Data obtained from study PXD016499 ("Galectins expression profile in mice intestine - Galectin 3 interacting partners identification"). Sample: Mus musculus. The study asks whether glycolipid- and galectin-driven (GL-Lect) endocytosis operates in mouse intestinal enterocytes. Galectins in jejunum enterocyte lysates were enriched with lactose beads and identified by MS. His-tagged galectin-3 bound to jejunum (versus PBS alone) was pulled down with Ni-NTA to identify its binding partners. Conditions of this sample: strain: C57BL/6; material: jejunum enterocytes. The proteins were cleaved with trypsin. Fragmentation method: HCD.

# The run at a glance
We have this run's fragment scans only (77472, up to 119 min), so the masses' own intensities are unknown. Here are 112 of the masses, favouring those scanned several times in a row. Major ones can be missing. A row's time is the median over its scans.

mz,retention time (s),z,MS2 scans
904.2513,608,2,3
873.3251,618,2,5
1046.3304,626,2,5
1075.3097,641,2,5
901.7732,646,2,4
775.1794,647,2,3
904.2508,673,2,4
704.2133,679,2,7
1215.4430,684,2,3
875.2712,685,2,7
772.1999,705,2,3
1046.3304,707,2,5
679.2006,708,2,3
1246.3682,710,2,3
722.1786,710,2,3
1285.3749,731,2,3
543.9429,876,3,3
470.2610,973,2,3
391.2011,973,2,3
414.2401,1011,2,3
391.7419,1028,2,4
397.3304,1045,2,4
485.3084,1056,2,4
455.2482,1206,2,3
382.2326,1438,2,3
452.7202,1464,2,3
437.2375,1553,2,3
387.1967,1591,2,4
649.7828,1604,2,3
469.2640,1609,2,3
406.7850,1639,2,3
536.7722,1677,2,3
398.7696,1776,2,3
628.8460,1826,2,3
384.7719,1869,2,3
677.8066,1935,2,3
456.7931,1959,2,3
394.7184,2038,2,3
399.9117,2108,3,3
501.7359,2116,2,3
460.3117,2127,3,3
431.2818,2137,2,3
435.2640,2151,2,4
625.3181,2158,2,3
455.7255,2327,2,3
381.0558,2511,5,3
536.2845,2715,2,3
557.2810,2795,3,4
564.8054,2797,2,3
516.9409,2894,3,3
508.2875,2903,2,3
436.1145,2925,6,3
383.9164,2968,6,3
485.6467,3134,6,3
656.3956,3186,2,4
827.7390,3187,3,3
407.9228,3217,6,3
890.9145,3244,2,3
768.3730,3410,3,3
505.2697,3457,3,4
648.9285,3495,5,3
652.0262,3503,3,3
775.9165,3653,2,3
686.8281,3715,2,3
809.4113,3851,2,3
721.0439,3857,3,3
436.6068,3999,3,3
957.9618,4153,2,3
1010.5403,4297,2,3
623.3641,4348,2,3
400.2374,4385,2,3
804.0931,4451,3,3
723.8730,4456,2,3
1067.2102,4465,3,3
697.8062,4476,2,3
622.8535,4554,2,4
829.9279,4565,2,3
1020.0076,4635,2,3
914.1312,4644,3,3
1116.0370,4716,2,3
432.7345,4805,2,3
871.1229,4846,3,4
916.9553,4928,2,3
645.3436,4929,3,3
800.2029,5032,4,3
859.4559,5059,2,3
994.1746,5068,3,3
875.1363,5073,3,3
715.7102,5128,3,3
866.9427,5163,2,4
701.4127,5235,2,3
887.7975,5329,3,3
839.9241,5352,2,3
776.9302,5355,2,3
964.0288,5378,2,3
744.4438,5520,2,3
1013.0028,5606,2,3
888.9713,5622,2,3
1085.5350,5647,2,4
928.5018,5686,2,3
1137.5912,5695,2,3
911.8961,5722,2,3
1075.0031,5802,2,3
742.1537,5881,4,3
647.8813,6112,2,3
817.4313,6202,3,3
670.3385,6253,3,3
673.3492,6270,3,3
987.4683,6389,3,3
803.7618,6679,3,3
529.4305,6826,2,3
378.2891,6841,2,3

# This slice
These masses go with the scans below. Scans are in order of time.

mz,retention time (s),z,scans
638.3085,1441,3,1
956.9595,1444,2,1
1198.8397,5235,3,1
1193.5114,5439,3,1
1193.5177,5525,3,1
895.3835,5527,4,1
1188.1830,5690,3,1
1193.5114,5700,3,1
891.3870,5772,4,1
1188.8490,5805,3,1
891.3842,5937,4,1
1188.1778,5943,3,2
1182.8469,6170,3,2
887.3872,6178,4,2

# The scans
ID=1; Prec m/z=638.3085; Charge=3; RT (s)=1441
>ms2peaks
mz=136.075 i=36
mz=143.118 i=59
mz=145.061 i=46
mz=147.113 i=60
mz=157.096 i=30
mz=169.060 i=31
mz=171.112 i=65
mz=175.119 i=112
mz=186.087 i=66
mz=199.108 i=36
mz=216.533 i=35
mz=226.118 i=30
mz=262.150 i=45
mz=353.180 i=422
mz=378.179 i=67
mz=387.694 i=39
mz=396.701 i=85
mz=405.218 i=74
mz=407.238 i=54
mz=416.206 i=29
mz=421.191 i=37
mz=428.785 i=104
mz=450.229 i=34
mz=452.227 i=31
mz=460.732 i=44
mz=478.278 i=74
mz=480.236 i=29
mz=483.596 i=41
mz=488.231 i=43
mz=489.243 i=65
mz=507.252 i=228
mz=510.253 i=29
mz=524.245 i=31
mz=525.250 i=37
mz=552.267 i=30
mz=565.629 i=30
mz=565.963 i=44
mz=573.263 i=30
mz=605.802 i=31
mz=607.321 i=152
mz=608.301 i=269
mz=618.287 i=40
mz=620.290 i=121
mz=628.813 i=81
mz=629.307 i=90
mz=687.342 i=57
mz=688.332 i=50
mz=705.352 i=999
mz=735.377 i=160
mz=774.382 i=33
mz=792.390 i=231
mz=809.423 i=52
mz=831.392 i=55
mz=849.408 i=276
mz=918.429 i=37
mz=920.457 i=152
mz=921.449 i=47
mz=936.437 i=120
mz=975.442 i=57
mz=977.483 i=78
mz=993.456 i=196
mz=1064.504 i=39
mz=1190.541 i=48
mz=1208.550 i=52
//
Proposed sequence: GLVHAEQGQGSGSPTGSSTR [99%]
Annotation: 175.119 y(1)+ +R; 450.229 y(4)+ +SST; 507.252 y(5)+ +G; 608.301 y(6)+ +T; 705.352 y(7)+ +P; 353.180 y(7)++; 849.408 y(9)+ +GS; 936.437 y(10)+ +S; 993.456 y(11)+ +G; 171.112 b(2)+ +GL; 407.238 b(4)+ +VH; 478.278 b(5)+ +A; 607.321 b(6)+ +E; 735.377 b(7)+ +Q; 792.390 b(8)+ +G; 396.701 b(8)++; 920.457 b(9)+ +Q; 460.732 b(9)++; 977.483 b(10)+ +G; 489.243 b(10)++; 1064.504 b(11)+ +S; 1208.550 b(13)+ +GS; 687.342 y(7)-H2O+; 688.332 y(7)-NH3+; 831.392 y(9)-H2O+; 416.206 y(9)-H2O++; 918.429 y(10)-H2O+; 975.442 y(11)-H2O+; 488.231 y(11)-H2O++; 774.382 b(8)-H2O+; 387.694 b(8)-H2O++; 480.236 b(10)-H2O++; 524.245 b(11)-NH3++; 552.267 b(12)-H2O++; 1190.541 b(13)-H2O+; 143.118 a(2)+; 145.061 internal GS; 186.087 internal QG; 199.108 internal PT

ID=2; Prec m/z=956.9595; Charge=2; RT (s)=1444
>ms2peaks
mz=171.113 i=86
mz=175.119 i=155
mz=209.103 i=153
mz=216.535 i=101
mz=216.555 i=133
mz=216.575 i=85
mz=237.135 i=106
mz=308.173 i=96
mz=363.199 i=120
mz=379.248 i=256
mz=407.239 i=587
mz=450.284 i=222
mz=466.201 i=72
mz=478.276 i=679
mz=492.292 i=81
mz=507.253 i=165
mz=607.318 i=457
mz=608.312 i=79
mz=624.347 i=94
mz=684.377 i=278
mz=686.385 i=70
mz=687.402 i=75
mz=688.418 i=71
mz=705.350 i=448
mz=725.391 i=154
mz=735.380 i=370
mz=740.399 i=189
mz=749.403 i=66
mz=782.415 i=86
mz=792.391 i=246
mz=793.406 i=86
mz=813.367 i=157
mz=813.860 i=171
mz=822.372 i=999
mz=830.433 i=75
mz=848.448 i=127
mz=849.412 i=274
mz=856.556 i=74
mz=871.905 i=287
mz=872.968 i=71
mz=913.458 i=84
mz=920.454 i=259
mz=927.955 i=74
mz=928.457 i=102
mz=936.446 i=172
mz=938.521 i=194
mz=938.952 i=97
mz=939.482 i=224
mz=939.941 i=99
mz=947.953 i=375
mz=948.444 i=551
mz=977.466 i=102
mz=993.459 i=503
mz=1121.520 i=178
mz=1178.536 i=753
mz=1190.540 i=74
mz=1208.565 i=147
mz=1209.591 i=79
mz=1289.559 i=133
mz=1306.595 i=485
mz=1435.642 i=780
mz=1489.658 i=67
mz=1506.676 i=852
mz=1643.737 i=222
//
The same neutral mass as scan 1, in a different charge state and at about the same time. The peaks in common include that scan's b(9)+, b(13)+, y(1)+, y(5)+, y(7)+, y(9)+, y(10)+ and y(11)+.
Proposed sequence: GLVHAEQGQGSGSPTGSSTR [99%]
Annotation: 175.119 y(1)+ +R; 363.199 y(3)+ +ST; 507.253 y(5)+ +GS; 705.350 y(7)+ +PT; 849.412 y(9)+ +GS; 936.446 y(10)+ +S; 993.459 y(11)+ +G; 1178.536 y(13)+ +GQ; 1306.595 y(14)+ +Q; 1435.642 y(15)+ +E; 1506.676 y(16)+ +A; 1643.737 y(17)+ +H; 822.372 y(17)++; 871.905 y(18)++ +V; 928.457 y(19)++ +L; 171.113 b(2)+ +GL; 407.239 b(4)+ +VH; 478.276 b(5)+ +A; 607.318 b(6)+ +E; 735.380 b(7)+ +Q; 792.391 b(8)+ +G; 920.454 b(9)+ +Q; 1121.520 b(12)+ +GSG; 1208.565 b(13)+ +S; 1289.559 y(14)-NH3+; 1489.658 y(16)-NH3+; 813.367 y(17)-H2O++; 813.860 y(17)-NH3++; 1190.540 b(13)-H2O+; 379.248 a(4)+; 450.284 a(5)+; 947.953 prec-H2O++; 948.444 prec-NH3++; 209.103 internal HA; 237.135 internal VH; 308.173 internal VHA; 466.201 internal HAEQ

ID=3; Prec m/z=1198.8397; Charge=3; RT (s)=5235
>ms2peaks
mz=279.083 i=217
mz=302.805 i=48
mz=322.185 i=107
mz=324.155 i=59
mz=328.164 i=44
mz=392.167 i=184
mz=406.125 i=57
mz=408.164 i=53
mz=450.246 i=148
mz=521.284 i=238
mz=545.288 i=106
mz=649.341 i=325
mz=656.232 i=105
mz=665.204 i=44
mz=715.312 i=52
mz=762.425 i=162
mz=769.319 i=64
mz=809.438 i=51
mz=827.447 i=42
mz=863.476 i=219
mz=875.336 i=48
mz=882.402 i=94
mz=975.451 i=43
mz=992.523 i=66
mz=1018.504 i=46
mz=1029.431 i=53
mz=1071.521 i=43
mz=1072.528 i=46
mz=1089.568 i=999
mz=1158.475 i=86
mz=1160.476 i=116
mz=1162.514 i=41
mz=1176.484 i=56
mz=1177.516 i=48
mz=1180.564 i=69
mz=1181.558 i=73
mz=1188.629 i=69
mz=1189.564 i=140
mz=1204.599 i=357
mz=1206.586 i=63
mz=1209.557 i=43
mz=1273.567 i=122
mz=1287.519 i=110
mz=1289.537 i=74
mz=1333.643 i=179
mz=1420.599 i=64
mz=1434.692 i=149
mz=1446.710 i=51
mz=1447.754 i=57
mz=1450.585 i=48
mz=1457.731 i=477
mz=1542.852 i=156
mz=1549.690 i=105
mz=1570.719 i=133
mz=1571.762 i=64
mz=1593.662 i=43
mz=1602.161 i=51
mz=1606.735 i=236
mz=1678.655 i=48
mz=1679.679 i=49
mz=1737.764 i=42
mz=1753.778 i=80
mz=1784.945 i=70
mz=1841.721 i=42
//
Proposed sequence: MM(+31.99)LPPEC(+57.02)GDLLMEEYM(+15.99)GDTEDPETLQAQFR [45%]; else M(+31.99)MLPPEC(+57.02)GDLLMEEYM(+15.99)GDTEDPETLQAQFR [40%]
The peaks do not settle the modification site.
Annotation (first sequence): 322.185 y(2)+ +FR; 450.246 y(3)+ +Q; 521.284 y(4)+ +A; 649.341 y(5)+ +Q; 762.425 y(6)+ +L; 863.476 y(7)+ +T; 992.523 y(8)+ +E; 1089.568 y(9)+ +P; 545.288 y(9)++; 1204.599 y(10)+ +D; 1333.643 y(11)+ +E; 1434.692 y(12)+ +T; 1549.690 y(13)+ +D; 1606.735 y(14)+ +G; 1753.778 y(15)+ +M(+15.99); 408.164 b(3)+ +MM(+31.99)L; 1176.484 b(10)+; 1420.599 b(12)+ +LM; 1841.721 b(15)+ +EEY; 1072.528 y(9)-NH3+; 1158.475 b(10)-H2O+; 1177.516 prec-CH4SO+++; 324.155 internal PPE; 328.164 internal QAQ; 656.232 internal PPEC(+57.02)GD

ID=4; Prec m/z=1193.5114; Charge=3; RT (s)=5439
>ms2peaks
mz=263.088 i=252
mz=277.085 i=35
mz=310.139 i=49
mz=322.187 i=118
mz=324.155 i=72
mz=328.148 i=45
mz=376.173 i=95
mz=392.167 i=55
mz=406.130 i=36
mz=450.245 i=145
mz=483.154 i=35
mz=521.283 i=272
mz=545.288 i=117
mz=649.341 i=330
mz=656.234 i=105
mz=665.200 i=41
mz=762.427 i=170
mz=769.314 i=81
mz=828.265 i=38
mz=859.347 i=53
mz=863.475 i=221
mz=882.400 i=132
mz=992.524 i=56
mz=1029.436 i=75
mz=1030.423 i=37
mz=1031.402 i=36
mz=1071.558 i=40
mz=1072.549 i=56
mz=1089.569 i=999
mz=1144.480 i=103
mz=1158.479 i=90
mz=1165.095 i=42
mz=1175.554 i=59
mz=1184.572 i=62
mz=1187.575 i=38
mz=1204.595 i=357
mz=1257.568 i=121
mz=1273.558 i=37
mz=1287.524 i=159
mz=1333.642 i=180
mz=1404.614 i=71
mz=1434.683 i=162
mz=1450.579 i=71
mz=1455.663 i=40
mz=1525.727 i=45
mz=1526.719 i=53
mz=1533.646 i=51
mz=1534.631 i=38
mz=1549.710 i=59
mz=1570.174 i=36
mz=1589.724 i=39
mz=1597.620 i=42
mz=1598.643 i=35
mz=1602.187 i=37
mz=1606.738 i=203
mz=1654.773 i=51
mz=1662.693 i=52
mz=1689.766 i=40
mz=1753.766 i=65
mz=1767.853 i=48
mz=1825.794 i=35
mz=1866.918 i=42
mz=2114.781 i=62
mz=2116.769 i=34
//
Proposed sequence: MMLPPEC(+57.02)GDLLM(+15.99)EEYM(+15.99)GDTEDPETLQAQFR [99%]
Annotation: 322.187 y(2)+ +FR; 450.245 y(3)+ +Q; 521.283 y(4)+ +A; 649.341 y(5)+ +Q; 762.427 y(6)+ +L; 863.475 y(7)+ +T; 992.524 y(8)+ +E; 1089.569 y(9)+ +P; 545.288 y(9)++; 1204.595 y(10)+ +D; 1333.642 y(11)+ +E; 1434.683 y(12)+ +T; 1549.710 y(13)+ +D; 1606.738 y(14)+ +G; 1753.766 y(15)+ +M(+15.99); 1602.187 y(27)++; 263.088 b(2)+ +MM; 376.173 b(3)+ +L; 859.347 b(7)+; 1031.402 b(9)+ +GD; 1144.480 b(10)+ +L; 1257.568 b(11)+ +L; 1404.614 b(12)+ +M(+15.99); 1533.646 b(13)+ +E; 1662.693 b(14)+ +E; 1071.558 y(9)-H2O+; 1072.549 y(9)-NH3+; 1187.575 y(10)-NH3+; 1589.724 y(14)-NH3+; 1689.766 y(15)-CH4SO+; 1570.174 y(27)-CH4SO++; 277.085 internal M(+15.99)E; 310.139 internal PET-H2O; 324.155 internal PPE; 328.148 internal PET; 406.130 internal M(+15.99)EE; 483.154 internal YM(+15.99)GD; 656.234 internal PPEC(+57.02)GD

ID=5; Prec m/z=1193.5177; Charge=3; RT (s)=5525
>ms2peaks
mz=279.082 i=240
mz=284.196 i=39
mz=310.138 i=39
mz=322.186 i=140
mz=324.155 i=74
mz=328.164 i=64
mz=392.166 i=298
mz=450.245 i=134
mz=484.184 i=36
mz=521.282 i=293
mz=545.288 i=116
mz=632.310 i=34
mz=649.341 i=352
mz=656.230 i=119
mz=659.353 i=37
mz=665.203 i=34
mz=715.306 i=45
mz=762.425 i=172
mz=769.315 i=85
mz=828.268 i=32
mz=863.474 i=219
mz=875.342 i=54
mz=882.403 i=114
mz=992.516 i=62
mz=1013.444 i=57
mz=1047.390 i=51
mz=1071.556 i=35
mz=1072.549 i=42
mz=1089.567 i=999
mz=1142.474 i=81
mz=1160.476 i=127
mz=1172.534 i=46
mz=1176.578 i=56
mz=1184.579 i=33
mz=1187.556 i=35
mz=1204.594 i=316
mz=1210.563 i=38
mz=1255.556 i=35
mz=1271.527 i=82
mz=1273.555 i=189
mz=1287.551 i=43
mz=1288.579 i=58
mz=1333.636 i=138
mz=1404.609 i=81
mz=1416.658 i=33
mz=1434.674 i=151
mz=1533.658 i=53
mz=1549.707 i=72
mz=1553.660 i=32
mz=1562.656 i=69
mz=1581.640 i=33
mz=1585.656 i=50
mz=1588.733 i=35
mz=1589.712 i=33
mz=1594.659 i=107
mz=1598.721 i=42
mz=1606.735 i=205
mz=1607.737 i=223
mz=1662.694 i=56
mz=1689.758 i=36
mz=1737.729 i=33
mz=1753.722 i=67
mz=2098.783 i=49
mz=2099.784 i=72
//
Proposed sequence: M(+15.99)MLPPEC(+57.02)GDLLMEEYM(+15.99)GDTEDPETLQAQFR [50%]; else MM(+15.99)LPPEC(+57.02)GDLLMEEYM(+15.99)GDTEDPETLQAQFR [40%]
The peaks do not settle the modification site.
Annotation (first sequence): 322.186 y(2)+ +FR; 450.245 y(3)+ +Q; 521.282 y(4)+ +A; 649.341 y(5)+ +Q; 762.425 y(6)+ +L; 863.474 y(7)+ +T; 992.516 y(8)+ +E; 1089.567 y(9)+ +P; 545.288 y(9)++; 1204.594 y(10)+ +D; 1333.636 y(11)+ +E; 1434.674 y(12)+ +T; 1549.707 y(13)+ +D; 1606.735 y(14)+ +G; 279.082 b(2)+ +M(+15.99)M; 392.166 b(3)+ +L; 715.306 b(6)+ +PPE; 875.342 b(7)+ +C(+57.02); 1047.390 b(9)+ +GD; 1160.476 b(10)+ +L; 1273.555 b(11)+ +L; 1404.609 b(12)+ +M; 1533.658 b(13)+ +E; 1662.694 b(14)+ +E; 632.310 y(5)-NH3+; 1071.556 y(9)-H2O+; 1072.549 y(9)-NH3+; 1187.556 y(10)-NH3+; 1416.658 y(12)-H2O+; 1588.733 y(14)-H2O+; 1589.712 y(14)-NH3+; 1689.758 y(15)-CH4SO+; 1585.656 y(27)-NH3++; 1142.474 b(10)-H2O+; 1255.556 b(11)-H2O+; 324.155 internal PPE; 484.184 internal PPEC(+57.02); 656.230 internal PPEC(+57.02)GD; 1607.737 y(14)+ 13C

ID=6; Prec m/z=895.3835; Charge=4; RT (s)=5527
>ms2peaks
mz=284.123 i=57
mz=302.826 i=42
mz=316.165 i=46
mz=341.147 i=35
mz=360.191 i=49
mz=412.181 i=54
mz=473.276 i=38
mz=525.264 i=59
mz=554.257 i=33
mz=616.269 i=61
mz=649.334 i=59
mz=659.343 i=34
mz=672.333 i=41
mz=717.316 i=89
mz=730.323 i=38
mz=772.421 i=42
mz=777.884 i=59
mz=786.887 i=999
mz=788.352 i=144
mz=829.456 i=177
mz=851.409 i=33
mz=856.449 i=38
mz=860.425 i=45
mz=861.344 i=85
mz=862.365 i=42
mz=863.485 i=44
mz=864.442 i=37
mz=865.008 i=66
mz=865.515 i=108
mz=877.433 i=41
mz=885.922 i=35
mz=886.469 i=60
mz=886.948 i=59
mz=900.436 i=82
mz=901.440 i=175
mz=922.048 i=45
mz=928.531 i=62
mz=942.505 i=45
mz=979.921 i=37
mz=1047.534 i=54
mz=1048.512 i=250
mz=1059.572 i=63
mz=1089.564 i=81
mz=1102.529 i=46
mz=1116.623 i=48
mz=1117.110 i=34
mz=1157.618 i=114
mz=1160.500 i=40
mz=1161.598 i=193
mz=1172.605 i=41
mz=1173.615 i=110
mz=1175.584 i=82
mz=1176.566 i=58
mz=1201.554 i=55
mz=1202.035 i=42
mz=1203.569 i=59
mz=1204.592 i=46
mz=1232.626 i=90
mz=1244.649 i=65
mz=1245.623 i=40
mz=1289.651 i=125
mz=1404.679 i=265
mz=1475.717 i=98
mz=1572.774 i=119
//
Proposed sequence: M(+15.99)M(+15.99)LPPEC(+57.02)GDLLMEEYMGDTEDPETLQAQFR [15%]; else MMLPPEC(+57.02)GDLLM(+15.99)EEYM(+15.99)GDTEDPETLQAQFR [10%]; else MM(+15.99)LPPEC(+57.02)GDLLM(+15.99)EEYMGDTEDPETLQAQFR [10%]; else M(+15.99)MLPPEC(+57.02)GDLLM(+15.99)EEYMGDTEDPETLQAQFR [10%]
The peaks do not settle the modification site.
Annotation (first sequence): 649.334 y(5)+; 863.485 y(7)+ +TL; 1089.564 y(9)+ +PE; 1204.592 y(10)+ +D; 1202.035 y(20)++

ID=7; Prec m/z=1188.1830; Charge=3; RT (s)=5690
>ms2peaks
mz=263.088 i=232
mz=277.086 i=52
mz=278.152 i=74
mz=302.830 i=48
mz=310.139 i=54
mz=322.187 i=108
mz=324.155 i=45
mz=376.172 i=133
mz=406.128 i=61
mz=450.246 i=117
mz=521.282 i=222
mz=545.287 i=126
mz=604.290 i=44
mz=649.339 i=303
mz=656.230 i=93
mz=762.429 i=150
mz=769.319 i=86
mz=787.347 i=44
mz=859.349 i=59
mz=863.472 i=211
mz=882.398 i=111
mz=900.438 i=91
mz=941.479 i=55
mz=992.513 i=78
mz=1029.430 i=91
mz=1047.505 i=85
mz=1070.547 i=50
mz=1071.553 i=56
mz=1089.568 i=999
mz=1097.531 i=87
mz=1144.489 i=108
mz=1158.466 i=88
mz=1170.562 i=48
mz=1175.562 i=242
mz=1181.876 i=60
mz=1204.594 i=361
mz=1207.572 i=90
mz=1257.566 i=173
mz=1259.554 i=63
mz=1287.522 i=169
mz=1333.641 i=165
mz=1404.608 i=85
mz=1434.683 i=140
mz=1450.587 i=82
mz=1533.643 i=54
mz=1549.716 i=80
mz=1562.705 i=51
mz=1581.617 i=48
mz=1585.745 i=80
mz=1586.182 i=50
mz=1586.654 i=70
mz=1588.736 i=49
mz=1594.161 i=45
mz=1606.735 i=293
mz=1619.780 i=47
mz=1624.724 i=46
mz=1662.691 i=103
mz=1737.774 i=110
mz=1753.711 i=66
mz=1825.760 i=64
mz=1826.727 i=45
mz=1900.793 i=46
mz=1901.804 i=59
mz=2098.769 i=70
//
Against scan 4, the neutral mass is about 15.99 Da lighter. Recurring here: scan 4's y(8)+, y(9)+, y(9)++, y(10)+, y(11)+, y(12)+, y(13)+ and y(14)+. Moved by the same mass: that scan's y(15)+ to 1737.774.
Proposed sequence: MMLPPEC(+57.02)GDLLM(+15.99)EEYMGDTEDPETLQAQFR [99%]
Annotation: 322.187 y(2)+ +FR; 450.246 y(3)+ +Q; 521.282 y(4)+ +A; 649.339 y(5)+ +Q; 762.429 y(6)+ +L; 863.472 y(7)+ +T; 992.513 y(8)+ +E; 1089.568 y(9)+ +P; 545.287 y(9)++; 1204.594 y(10)+ +D; 1333.641 y(11)+ +E; 1434.683 y(12)+ +T; 1549.716 y(13)+ +D; 1606.735 y(14)+ +G; 1737.774 y(15)+ +M; 263.088 b(2)+ +MM; 376.172 b(3)+ +L; 859.349 b(7)+; 1144.489 b(10)+ +GDL; 1257.566 b(11)+ +L; 1404.608 b(12)+ +M(+15.99); 1533.643 b(13)+ +E; 1662.691 b(14)+ +E; 1825.760 b(15)+ +Y; 1071.553 y(9)-H2O+; 1588.736 y(14)-H2O+; 277.086 internal M(+15.99)E; 324.155 internal PPE; 406.128 internal M(+15.99)EE; 656.230 internal PPEC(+57.02)GD

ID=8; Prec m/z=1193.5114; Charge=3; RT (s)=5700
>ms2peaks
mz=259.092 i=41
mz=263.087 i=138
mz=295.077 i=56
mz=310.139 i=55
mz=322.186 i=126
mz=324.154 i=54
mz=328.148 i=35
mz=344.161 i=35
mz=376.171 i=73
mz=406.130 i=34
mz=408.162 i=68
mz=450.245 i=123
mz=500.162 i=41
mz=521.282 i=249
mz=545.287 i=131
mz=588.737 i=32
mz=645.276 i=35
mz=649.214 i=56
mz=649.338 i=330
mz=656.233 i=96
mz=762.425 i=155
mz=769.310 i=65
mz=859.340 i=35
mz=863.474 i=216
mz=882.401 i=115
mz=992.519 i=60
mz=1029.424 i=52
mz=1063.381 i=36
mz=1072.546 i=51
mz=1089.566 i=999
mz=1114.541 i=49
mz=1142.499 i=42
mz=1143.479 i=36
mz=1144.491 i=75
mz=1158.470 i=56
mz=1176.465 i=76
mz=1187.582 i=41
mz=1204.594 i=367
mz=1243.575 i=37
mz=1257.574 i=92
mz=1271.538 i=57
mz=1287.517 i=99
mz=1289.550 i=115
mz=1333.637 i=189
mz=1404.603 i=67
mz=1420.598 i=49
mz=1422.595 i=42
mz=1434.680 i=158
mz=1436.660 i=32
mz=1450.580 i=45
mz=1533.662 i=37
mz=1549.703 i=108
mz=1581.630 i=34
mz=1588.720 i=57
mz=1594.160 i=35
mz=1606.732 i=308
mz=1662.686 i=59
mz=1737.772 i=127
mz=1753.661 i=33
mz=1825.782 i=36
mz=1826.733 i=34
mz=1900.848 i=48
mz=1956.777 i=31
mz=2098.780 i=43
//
The same precursor as scan 4, but 4 min later. A modification may sit on another residue here, which would move the fragments between the two sites. Recurring here: that scan's y(8)+, y(9)+, y(9)++, y(10)+, y(11)+, y(12)+, y(13)+ and y(14)+.
Proposed sequence: M(+15.99)M(+15.99)LPPEC(+57.02)GDLLMEEYMGDTEDPETLQAQFR [99%]
Annotation: 322.186 y(2)+ +FR; 450.245 y(3)+ +Q; 521.282 y(4)+ +A; 649.338 y(5)+ +Q; 762.425 y(6)+ +L; 863.474 y(7)+ +T; 992.519 y(8)+ +E; 1089.566 y(9)+ +P; 545.287 y(9)++; 1204.594 y(10)+ +D; 1333.637 y(11)+ +E; 1434.680 y(12)+ +T; 1549.703 y(13)+ +D; 1606.732 y(14)+ +G; 1737.772 y(15)+ +M; 1900.848 y(16)+ +Y; 1144.491 y(29)+++; 295.077 b(2)+ +M(+15.99)M(+15.99); 408.162 b(3)+ +L; 1063.381 b(9)+; 1176.465 b(10)+ +L; 1289.550 b(11)+ +L; 1420.598 b(12)+ +M; 1072.546 y(9)-NH3+; 1588.720 y(14)-H2O+; 344.161 b(3)-CH4SO+; 1158.470 b(10)-H2O+; 1271.538 b(11)-H2O+; 259.092 internal EE; 310.139 internal PET-H2O; 324.154 internal PPE; 328.148 internal PET; 656.233 internal PPEC(+57.02)GD

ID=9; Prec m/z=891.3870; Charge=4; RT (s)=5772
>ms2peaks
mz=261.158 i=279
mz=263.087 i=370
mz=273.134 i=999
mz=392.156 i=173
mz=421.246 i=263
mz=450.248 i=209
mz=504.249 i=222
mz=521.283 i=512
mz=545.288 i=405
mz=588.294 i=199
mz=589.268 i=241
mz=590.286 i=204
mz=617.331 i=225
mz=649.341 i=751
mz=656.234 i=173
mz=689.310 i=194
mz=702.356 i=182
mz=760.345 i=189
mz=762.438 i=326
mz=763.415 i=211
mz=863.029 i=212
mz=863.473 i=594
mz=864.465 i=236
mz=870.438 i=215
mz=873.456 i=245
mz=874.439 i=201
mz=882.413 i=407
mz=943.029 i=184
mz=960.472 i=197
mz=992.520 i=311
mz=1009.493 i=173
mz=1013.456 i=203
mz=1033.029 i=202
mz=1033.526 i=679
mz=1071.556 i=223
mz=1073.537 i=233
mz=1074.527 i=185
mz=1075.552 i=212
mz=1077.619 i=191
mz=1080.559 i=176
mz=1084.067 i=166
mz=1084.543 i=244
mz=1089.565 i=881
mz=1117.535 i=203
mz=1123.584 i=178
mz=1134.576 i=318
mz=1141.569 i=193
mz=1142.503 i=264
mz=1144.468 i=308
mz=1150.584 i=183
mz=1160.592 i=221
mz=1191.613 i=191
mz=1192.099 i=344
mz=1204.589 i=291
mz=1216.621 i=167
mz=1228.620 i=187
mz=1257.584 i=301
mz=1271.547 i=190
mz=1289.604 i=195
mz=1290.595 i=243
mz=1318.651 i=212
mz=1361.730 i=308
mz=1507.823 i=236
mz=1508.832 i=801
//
Proposed sequence: MMLPPEC(+57.02)GDLLMEEYM(+15.99)GDTEDPETLQAQFR [45%]; else MMLPPEC(+57.02)GDLLM(+15.99)EEYMGDTEDPETLQAQFR [40%]
The peaks do not settle the modification site.
Annotation (first sequence): 450.248 y(3)+ +QFR; 521.283 y(4)+ +A; 649.341 y(5)+ +Q; 762.438 y(6)+ +L; 863.473 y(7)+ +T; 992.520 y(8)+ +E; 1089.565 y(9)+ +P; 545.288 y(9)++; 1204.589 y(10)+ +D; 263.087 b(2)+ +MM; 1144.468 b(10)+; 1257.584 b(11)+ +L; 504.249 y(4)-NH3+; 1071.556 y(9)-H2O+; 656.234 internal PPEC(+57.02)GD

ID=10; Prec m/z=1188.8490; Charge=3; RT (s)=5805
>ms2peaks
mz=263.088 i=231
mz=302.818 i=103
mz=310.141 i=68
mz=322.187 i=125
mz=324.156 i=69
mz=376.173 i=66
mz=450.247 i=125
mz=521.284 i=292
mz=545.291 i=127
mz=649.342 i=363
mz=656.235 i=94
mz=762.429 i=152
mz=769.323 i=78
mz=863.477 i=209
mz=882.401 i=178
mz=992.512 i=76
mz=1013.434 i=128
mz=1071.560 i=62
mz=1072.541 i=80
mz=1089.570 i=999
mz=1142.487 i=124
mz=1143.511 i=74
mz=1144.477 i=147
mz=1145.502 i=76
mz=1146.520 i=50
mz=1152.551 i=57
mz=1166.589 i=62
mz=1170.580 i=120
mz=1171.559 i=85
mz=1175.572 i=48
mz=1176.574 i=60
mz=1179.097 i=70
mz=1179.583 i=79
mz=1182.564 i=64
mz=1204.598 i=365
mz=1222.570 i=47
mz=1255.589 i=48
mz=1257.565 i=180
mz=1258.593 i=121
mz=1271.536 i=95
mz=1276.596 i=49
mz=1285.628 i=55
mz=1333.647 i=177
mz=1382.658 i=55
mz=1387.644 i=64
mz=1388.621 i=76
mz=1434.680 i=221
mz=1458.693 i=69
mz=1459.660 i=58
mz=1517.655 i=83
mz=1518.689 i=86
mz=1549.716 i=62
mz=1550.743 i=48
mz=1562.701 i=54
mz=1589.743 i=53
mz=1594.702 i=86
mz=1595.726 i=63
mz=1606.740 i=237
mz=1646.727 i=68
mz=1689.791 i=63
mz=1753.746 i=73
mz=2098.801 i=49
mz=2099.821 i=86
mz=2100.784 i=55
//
Proposed sequence: MMLPPEC(+57.02)GDLLMEEYM(+15.99)GDTEDPETLQAQFR selected as M+2 [95%]
Annotation: 322.187 y(2)+ +FR; 450.247 y(3)+ +Q; 521.284 y(4)+ +A; 649.342 y(5)+ +Q; 762.429 y(6)+ +L; 863.477 y(7)+ +T; 992.512 y(8)+ +E; 1089.570 y(9)+ +P; 545.291 y(9)++; 1204.598 y(10)+ +D; 1333.647 y(11)+ +E; 1434.680 y(12)+ +T; 1549.716 y(13)+ +D; 1606.740 y(14)+ +G; 263.088 b(2)+ +MM; 376.173 b(3)+ +L; 1144.477 b(10)+; 1257.565 b(11)+ +L; 1388.621 b(12)+ +M; 1517.655 b(13)+ +E; 1071.560 y(9)-H2O+; 1072.541 y(9)-NH3+; 324.156 internal PPE; 656.235 internal PPEC(+57.02)GD

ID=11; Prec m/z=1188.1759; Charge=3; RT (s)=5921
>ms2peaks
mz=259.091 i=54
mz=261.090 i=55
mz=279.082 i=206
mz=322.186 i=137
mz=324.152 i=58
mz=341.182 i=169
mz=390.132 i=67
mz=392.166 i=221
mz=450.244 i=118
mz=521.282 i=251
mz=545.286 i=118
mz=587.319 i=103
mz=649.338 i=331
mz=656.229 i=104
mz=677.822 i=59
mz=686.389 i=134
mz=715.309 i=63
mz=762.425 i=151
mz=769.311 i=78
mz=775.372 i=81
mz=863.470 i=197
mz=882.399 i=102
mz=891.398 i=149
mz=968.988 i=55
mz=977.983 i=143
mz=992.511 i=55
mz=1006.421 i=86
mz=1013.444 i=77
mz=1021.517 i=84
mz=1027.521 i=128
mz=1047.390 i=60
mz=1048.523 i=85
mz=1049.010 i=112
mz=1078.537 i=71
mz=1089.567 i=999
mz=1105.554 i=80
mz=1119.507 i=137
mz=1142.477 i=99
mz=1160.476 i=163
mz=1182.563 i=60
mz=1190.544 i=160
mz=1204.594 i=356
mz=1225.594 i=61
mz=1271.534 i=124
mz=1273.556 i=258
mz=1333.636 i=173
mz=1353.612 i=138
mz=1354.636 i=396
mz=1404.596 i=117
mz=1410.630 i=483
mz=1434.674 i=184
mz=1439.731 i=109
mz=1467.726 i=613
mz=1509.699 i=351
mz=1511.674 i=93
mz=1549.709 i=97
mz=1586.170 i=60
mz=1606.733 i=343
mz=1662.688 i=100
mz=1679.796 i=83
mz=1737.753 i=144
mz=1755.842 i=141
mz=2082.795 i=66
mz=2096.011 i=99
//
Same precursor as scan 7, but 4 min later. A modification may sit on another residue here, which would move the fragments between the two sites. Shared peaks include that scan's y(9)+, y(9)++, y(10)+, y(11)+, y(12)+, y(13)+, y(14)+ and y(15)+.
Proposed sequence: M(+15.99)MLPPEC(+57.02)GDLLMEEYMGDTEDPETLQAQFR [50%]; else MM(+15.99)LPPEC(+57.02)GDLLMEEYMGDTEDPETLQAQFR [45%]
The peaks do not settle the modification site.
Annotation (first sequence): 322.186 y(2)+ +FR; 450.244 y(3)+ +Q; 521.282 y(4)+ +A; 649.338 y(5)+ +Q; 762.425 y(6)+ +L; 863.470 y(7)+ +T; 992.511 y(8)+ +E; 1089.567 y(9)+ +P; 545.286 y(9)++; 1204.594 y(10)+ +D; 1333.636 y(11)+ +E; 1434.674 y(12)+ +T; 1549.709 y(13)+ +D; 1606.733 y(14)+ +G; 1737.753 y(15)+ +M; 1586.170 y(27)++; 279.082 b(2)+ +M(+15.99)M; 392.166 b(3)+ +L; 715.309 b(6)+ +PPE; 1047.390 b(9)+ +C(+57.02)GD; 1160.476 b(10)+ +L; 1273.556 b(11)+ +L; 1404.596 b(12)+ +M; 1662.688 b(14)+ +EE; 259.091 internal EE; 261.090 internal ME; 324.152 internal PPE; 390.132 internal MEE; 656.229 internal PPEC(+57.02)GD

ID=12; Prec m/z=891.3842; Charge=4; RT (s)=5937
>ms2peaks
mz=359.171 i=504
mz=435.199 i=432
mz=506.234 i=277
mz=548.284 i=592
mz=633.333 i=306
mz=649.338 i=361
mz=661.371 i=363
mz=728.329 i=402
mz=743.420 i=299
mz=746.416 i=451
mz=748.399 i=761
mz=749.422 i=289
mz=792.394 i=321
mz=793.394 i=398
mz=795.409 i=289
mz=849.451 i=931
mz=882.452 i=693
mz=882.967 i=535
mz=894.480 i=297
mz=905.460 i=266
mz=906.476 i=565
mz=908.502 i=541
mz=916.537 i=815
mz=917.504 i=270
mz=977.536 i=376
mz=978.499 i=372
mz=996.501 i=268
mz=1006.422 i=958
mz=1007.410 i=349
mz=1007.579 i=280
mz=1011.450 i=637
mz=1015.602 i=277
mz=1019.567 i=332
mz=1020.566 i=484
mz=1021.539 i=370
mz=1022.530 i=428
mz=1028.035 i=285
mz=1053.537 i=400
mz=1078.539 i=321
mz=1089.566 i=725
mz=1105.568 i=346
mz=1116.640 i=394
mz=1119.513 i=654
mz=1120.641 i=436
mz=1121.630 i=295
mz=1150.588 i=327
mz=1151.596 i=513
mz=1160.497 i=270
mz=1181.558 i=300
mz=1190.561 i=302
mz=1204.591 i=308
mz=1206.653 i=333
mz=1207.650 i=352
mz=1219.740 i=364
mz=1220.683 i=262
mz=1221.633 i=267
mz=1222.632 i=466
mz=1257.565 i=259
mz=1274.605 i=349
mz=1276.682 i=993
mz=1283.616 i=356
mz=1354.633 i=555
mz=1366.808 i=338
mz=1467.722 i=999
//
Proposed sequence: MMLPPEC(+57.02)GDLLMEEYM(+15.99)GDTEDPETLQAQFR [25%]; else MMLPPEC(+57.02)GDLLM(+15.99)EEYMGDTEDPETLQAQFR [20%]; else MM(+15.99)LPPEC(+57.02)GDLLMEEYMGDTEDPETLQAQFR [10%]
The peaks do not settle the modification site.
Annotation (first sequence): 649.338 y(5)+; 1089.566 y(9)+; 1204.591 y(10)+ +D; 1257.565 b(11)+

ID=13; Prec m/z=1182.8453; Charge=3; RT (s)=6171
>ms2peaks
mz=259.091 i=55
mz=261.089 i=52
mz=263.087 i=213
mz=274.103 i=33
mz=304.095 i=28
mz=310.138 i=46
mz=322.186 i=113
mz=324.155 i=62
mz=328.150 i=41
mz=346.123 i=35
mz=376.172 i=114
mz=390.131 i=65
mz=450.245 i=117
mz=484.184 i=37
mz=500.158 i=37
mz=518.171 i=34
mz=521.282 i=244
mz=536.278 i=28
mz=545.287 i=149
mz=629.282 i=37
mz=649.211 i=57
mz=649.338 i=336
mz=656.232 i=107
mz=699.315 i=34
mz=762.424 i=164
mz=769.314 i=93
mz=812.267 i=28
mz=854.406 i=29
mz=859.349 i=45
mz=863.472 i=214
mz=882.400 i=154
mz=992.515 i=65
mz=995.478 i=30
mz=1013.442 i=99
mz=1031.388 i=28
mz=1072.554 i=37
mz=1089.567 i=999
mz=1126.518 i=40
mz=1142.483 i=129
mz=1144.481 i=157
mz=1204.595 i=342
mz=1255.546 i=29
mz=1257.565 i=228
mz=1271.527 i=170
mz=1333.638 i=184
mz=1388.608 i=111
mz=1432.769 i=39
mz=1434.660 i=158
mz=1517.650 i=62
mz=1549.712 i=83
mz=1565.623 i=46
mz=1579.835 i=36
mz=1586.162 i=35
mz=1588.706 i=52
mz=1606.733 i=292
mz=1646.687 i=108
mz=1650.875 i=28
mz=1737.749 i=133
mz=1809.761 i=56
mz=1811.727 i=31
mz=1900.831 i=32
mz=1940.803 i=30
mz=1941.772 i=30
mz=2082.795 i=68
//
Relative to scan 7, the neutral mass is about 16.01 Da lighter. Recurring here: scan 7's y(7)+, y(8)+, y(9)+, y(9)++, y(10)+, y(11)+, y(13)+ and y(14)+. Shifted by that mass: that scan's b(12)+ to 1388.608, b(13)+ to 1517.650, b(14)+ to 1646.687, b(15)+ to 1809.761.
Proposed sequence: MMLPPEC(+57.02)GDLLMEEYMGDTEDPETLQAQFR [99%]
Annotation: 322.186 y(2)+ +FR; 450.245 y(3)+ +Q; 521.282 y(4)+ +A; 649.338 y(5)+ +Q; 762.424 y(6)+ +L; 863.472 y(7)+ +T; 992.515 y(8)+ +E; 1089.567 y(9)+ +P; 545.287 y(9)++; 1204.595 y(10)+ +D; 1333.638 y(11)+ +E; 1549.712 y(13)+ +DT; 1606.733 y(14)+ +G; 1900.831 y(16)+ +YM; 263.087 b(2)+ +MM; 376.172 b(3)+ +L; 699.315 b(6)+ +PPE; 859.349 b(7)+ +C(+57.02); 1031.388 b(9)+ +GD; 1144.481 b(10)+ +L; 1257.565 b(11)+ +L; 1388.608 b(12)+ +M; 1517.650 b(13)+ +E; 1646.687 b(14)+ +E; 1809.761 b(15)+ +Y; 1940.803 b(16)+ +M; 536.278 y(9)-H2O++; 1588.706 y(14)-H2O+; 259.091 internal EE; 261.089 internal ME; 274.103 internal GDT; 304.095 internal MGD; 310.138 internal PET-H2O; 324.155 internal PPE; 328.150 internal PET; 346.123 internal DTE; 390.131 internal MEE; 484.184 internal PPEC(+57.02); 656.232 internal PPEC(+57.02)GD

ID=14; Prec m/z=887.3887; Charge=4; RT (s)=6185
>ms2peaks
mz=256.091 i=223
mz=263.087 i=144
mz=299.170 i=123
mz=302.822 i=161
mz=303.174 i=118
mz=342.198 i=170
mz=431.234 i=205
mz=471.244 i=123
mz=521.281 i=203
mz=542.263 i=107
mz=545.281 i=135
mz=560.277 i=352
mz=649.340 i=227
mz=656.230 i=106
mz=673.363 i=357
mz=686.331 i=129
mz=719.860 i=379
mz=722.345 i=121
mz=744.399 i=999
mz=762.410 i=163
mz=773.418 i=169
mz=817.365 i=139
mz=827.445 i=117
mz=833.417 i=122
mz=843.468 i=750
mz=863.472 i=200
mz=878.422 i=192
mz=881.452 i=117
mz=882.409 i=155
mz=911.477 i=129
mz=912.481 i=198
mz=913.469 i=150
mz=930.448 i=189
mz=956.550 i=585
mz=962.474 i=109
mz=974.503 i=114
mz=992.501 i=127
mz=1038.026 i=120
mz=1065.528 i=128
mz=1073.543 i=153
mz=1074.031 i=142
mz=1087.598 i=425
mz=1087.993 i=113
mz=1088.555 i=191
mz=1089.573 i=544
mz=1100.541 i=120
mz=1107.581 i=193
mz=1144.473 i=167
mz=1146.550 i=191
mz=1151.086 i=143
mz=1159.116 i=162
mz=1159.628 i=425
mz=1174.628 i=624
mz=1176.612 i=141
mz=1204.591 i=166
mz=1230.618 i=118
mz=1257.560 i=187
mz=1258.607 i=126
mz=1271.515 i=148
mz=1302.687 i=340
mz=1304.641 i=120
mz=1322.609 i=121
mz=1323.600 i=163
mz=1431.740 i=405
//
Same neutral mass as scan 13, at another charge and at about the same time. The peaks in common include scan 13's b(11)+, y(4)+, y(5)+, y(7)+, y(8)+, y(9)+, y(9)++ and y(10)+.
Proposed sequence: MMLPPEC(+57.02)GDLLMEEYMGDTEDPETLQAQFR [90%]
Annotation: 521.281 y(4)+; 649.340 y(5)+ +Q; 863.472 y(7)+ +TL; 992.501 y(8)+ +E; 1089.573 y(9)+ +P; 545.281 y(9)++; 1204.591 y(10)+ +D; 263.087 b(2)+ +MM; 1144.473 b(10)+; 1257.560 b(11)+ +L; 974.503 y(8)-H2O+

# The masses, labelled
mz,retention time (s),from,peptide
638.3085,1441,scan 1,GLVHAEQGQGSGSPTGSSTR
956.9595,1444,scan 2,GLVHAEQGQGSGSPTGSSTR
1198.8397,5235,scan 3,MM(+31.99)LPPEC(+57.02)GDLLMEEYM(+15.99)GDTEDPETLQAQFR (site uncertain)
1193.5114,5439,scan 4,MMLPPEC(+57.02)GDLLM(+15.99)EEYM(+15.99)GDTEDPETLQAQFR
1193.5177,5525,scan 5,M(+15.99)MLPPEC(+57.02)GDLLMEEYM(+15.99)GDTEDPETLQAQFR (site uncertain)
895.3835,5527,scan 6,M(+15.99)M(+15.99)LPPEC(+57.02)GDLLMEEYMGDTEDPETLQAQFR (only a guess)
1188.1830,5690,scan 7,MMLPPEC(+57.02)GDLLM(+15.99)EEYMGDTEDPETLQAQFR
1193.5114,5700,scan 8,M(+15.99)M(+15.99)LPPEC(+57.02)GDLLMEEYMGDTEDPETLQAQFR
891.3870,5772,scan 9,MMLPPEC(+57.02)GDLLMEEYM(+15.99)GDTEDPETLQAQFR (site uncertain)
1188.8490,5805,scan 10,MMLPPEC(+57.02)GDLLMEEYM(+15.99)GDTEDPETLQAQFR selected as M+2
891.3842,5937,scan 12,MMLPPEC(+57.02)GDLLMEEYM(+15.99)GDTEDPETLQAQFR (only a guess)
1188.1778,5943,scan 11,M(+15.99)MLPPEC(+57.02)GDLLMEEYMGDTEDPETLQAQFR (site uncertain)
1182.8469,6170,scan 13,MMLPPEC(+57.02)GDLLMEEYMGDTEDPETLQAQFR
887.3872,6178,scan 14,MMLPPEC(+57.02)GDLLMEEYMGDTEDPETLQAQFR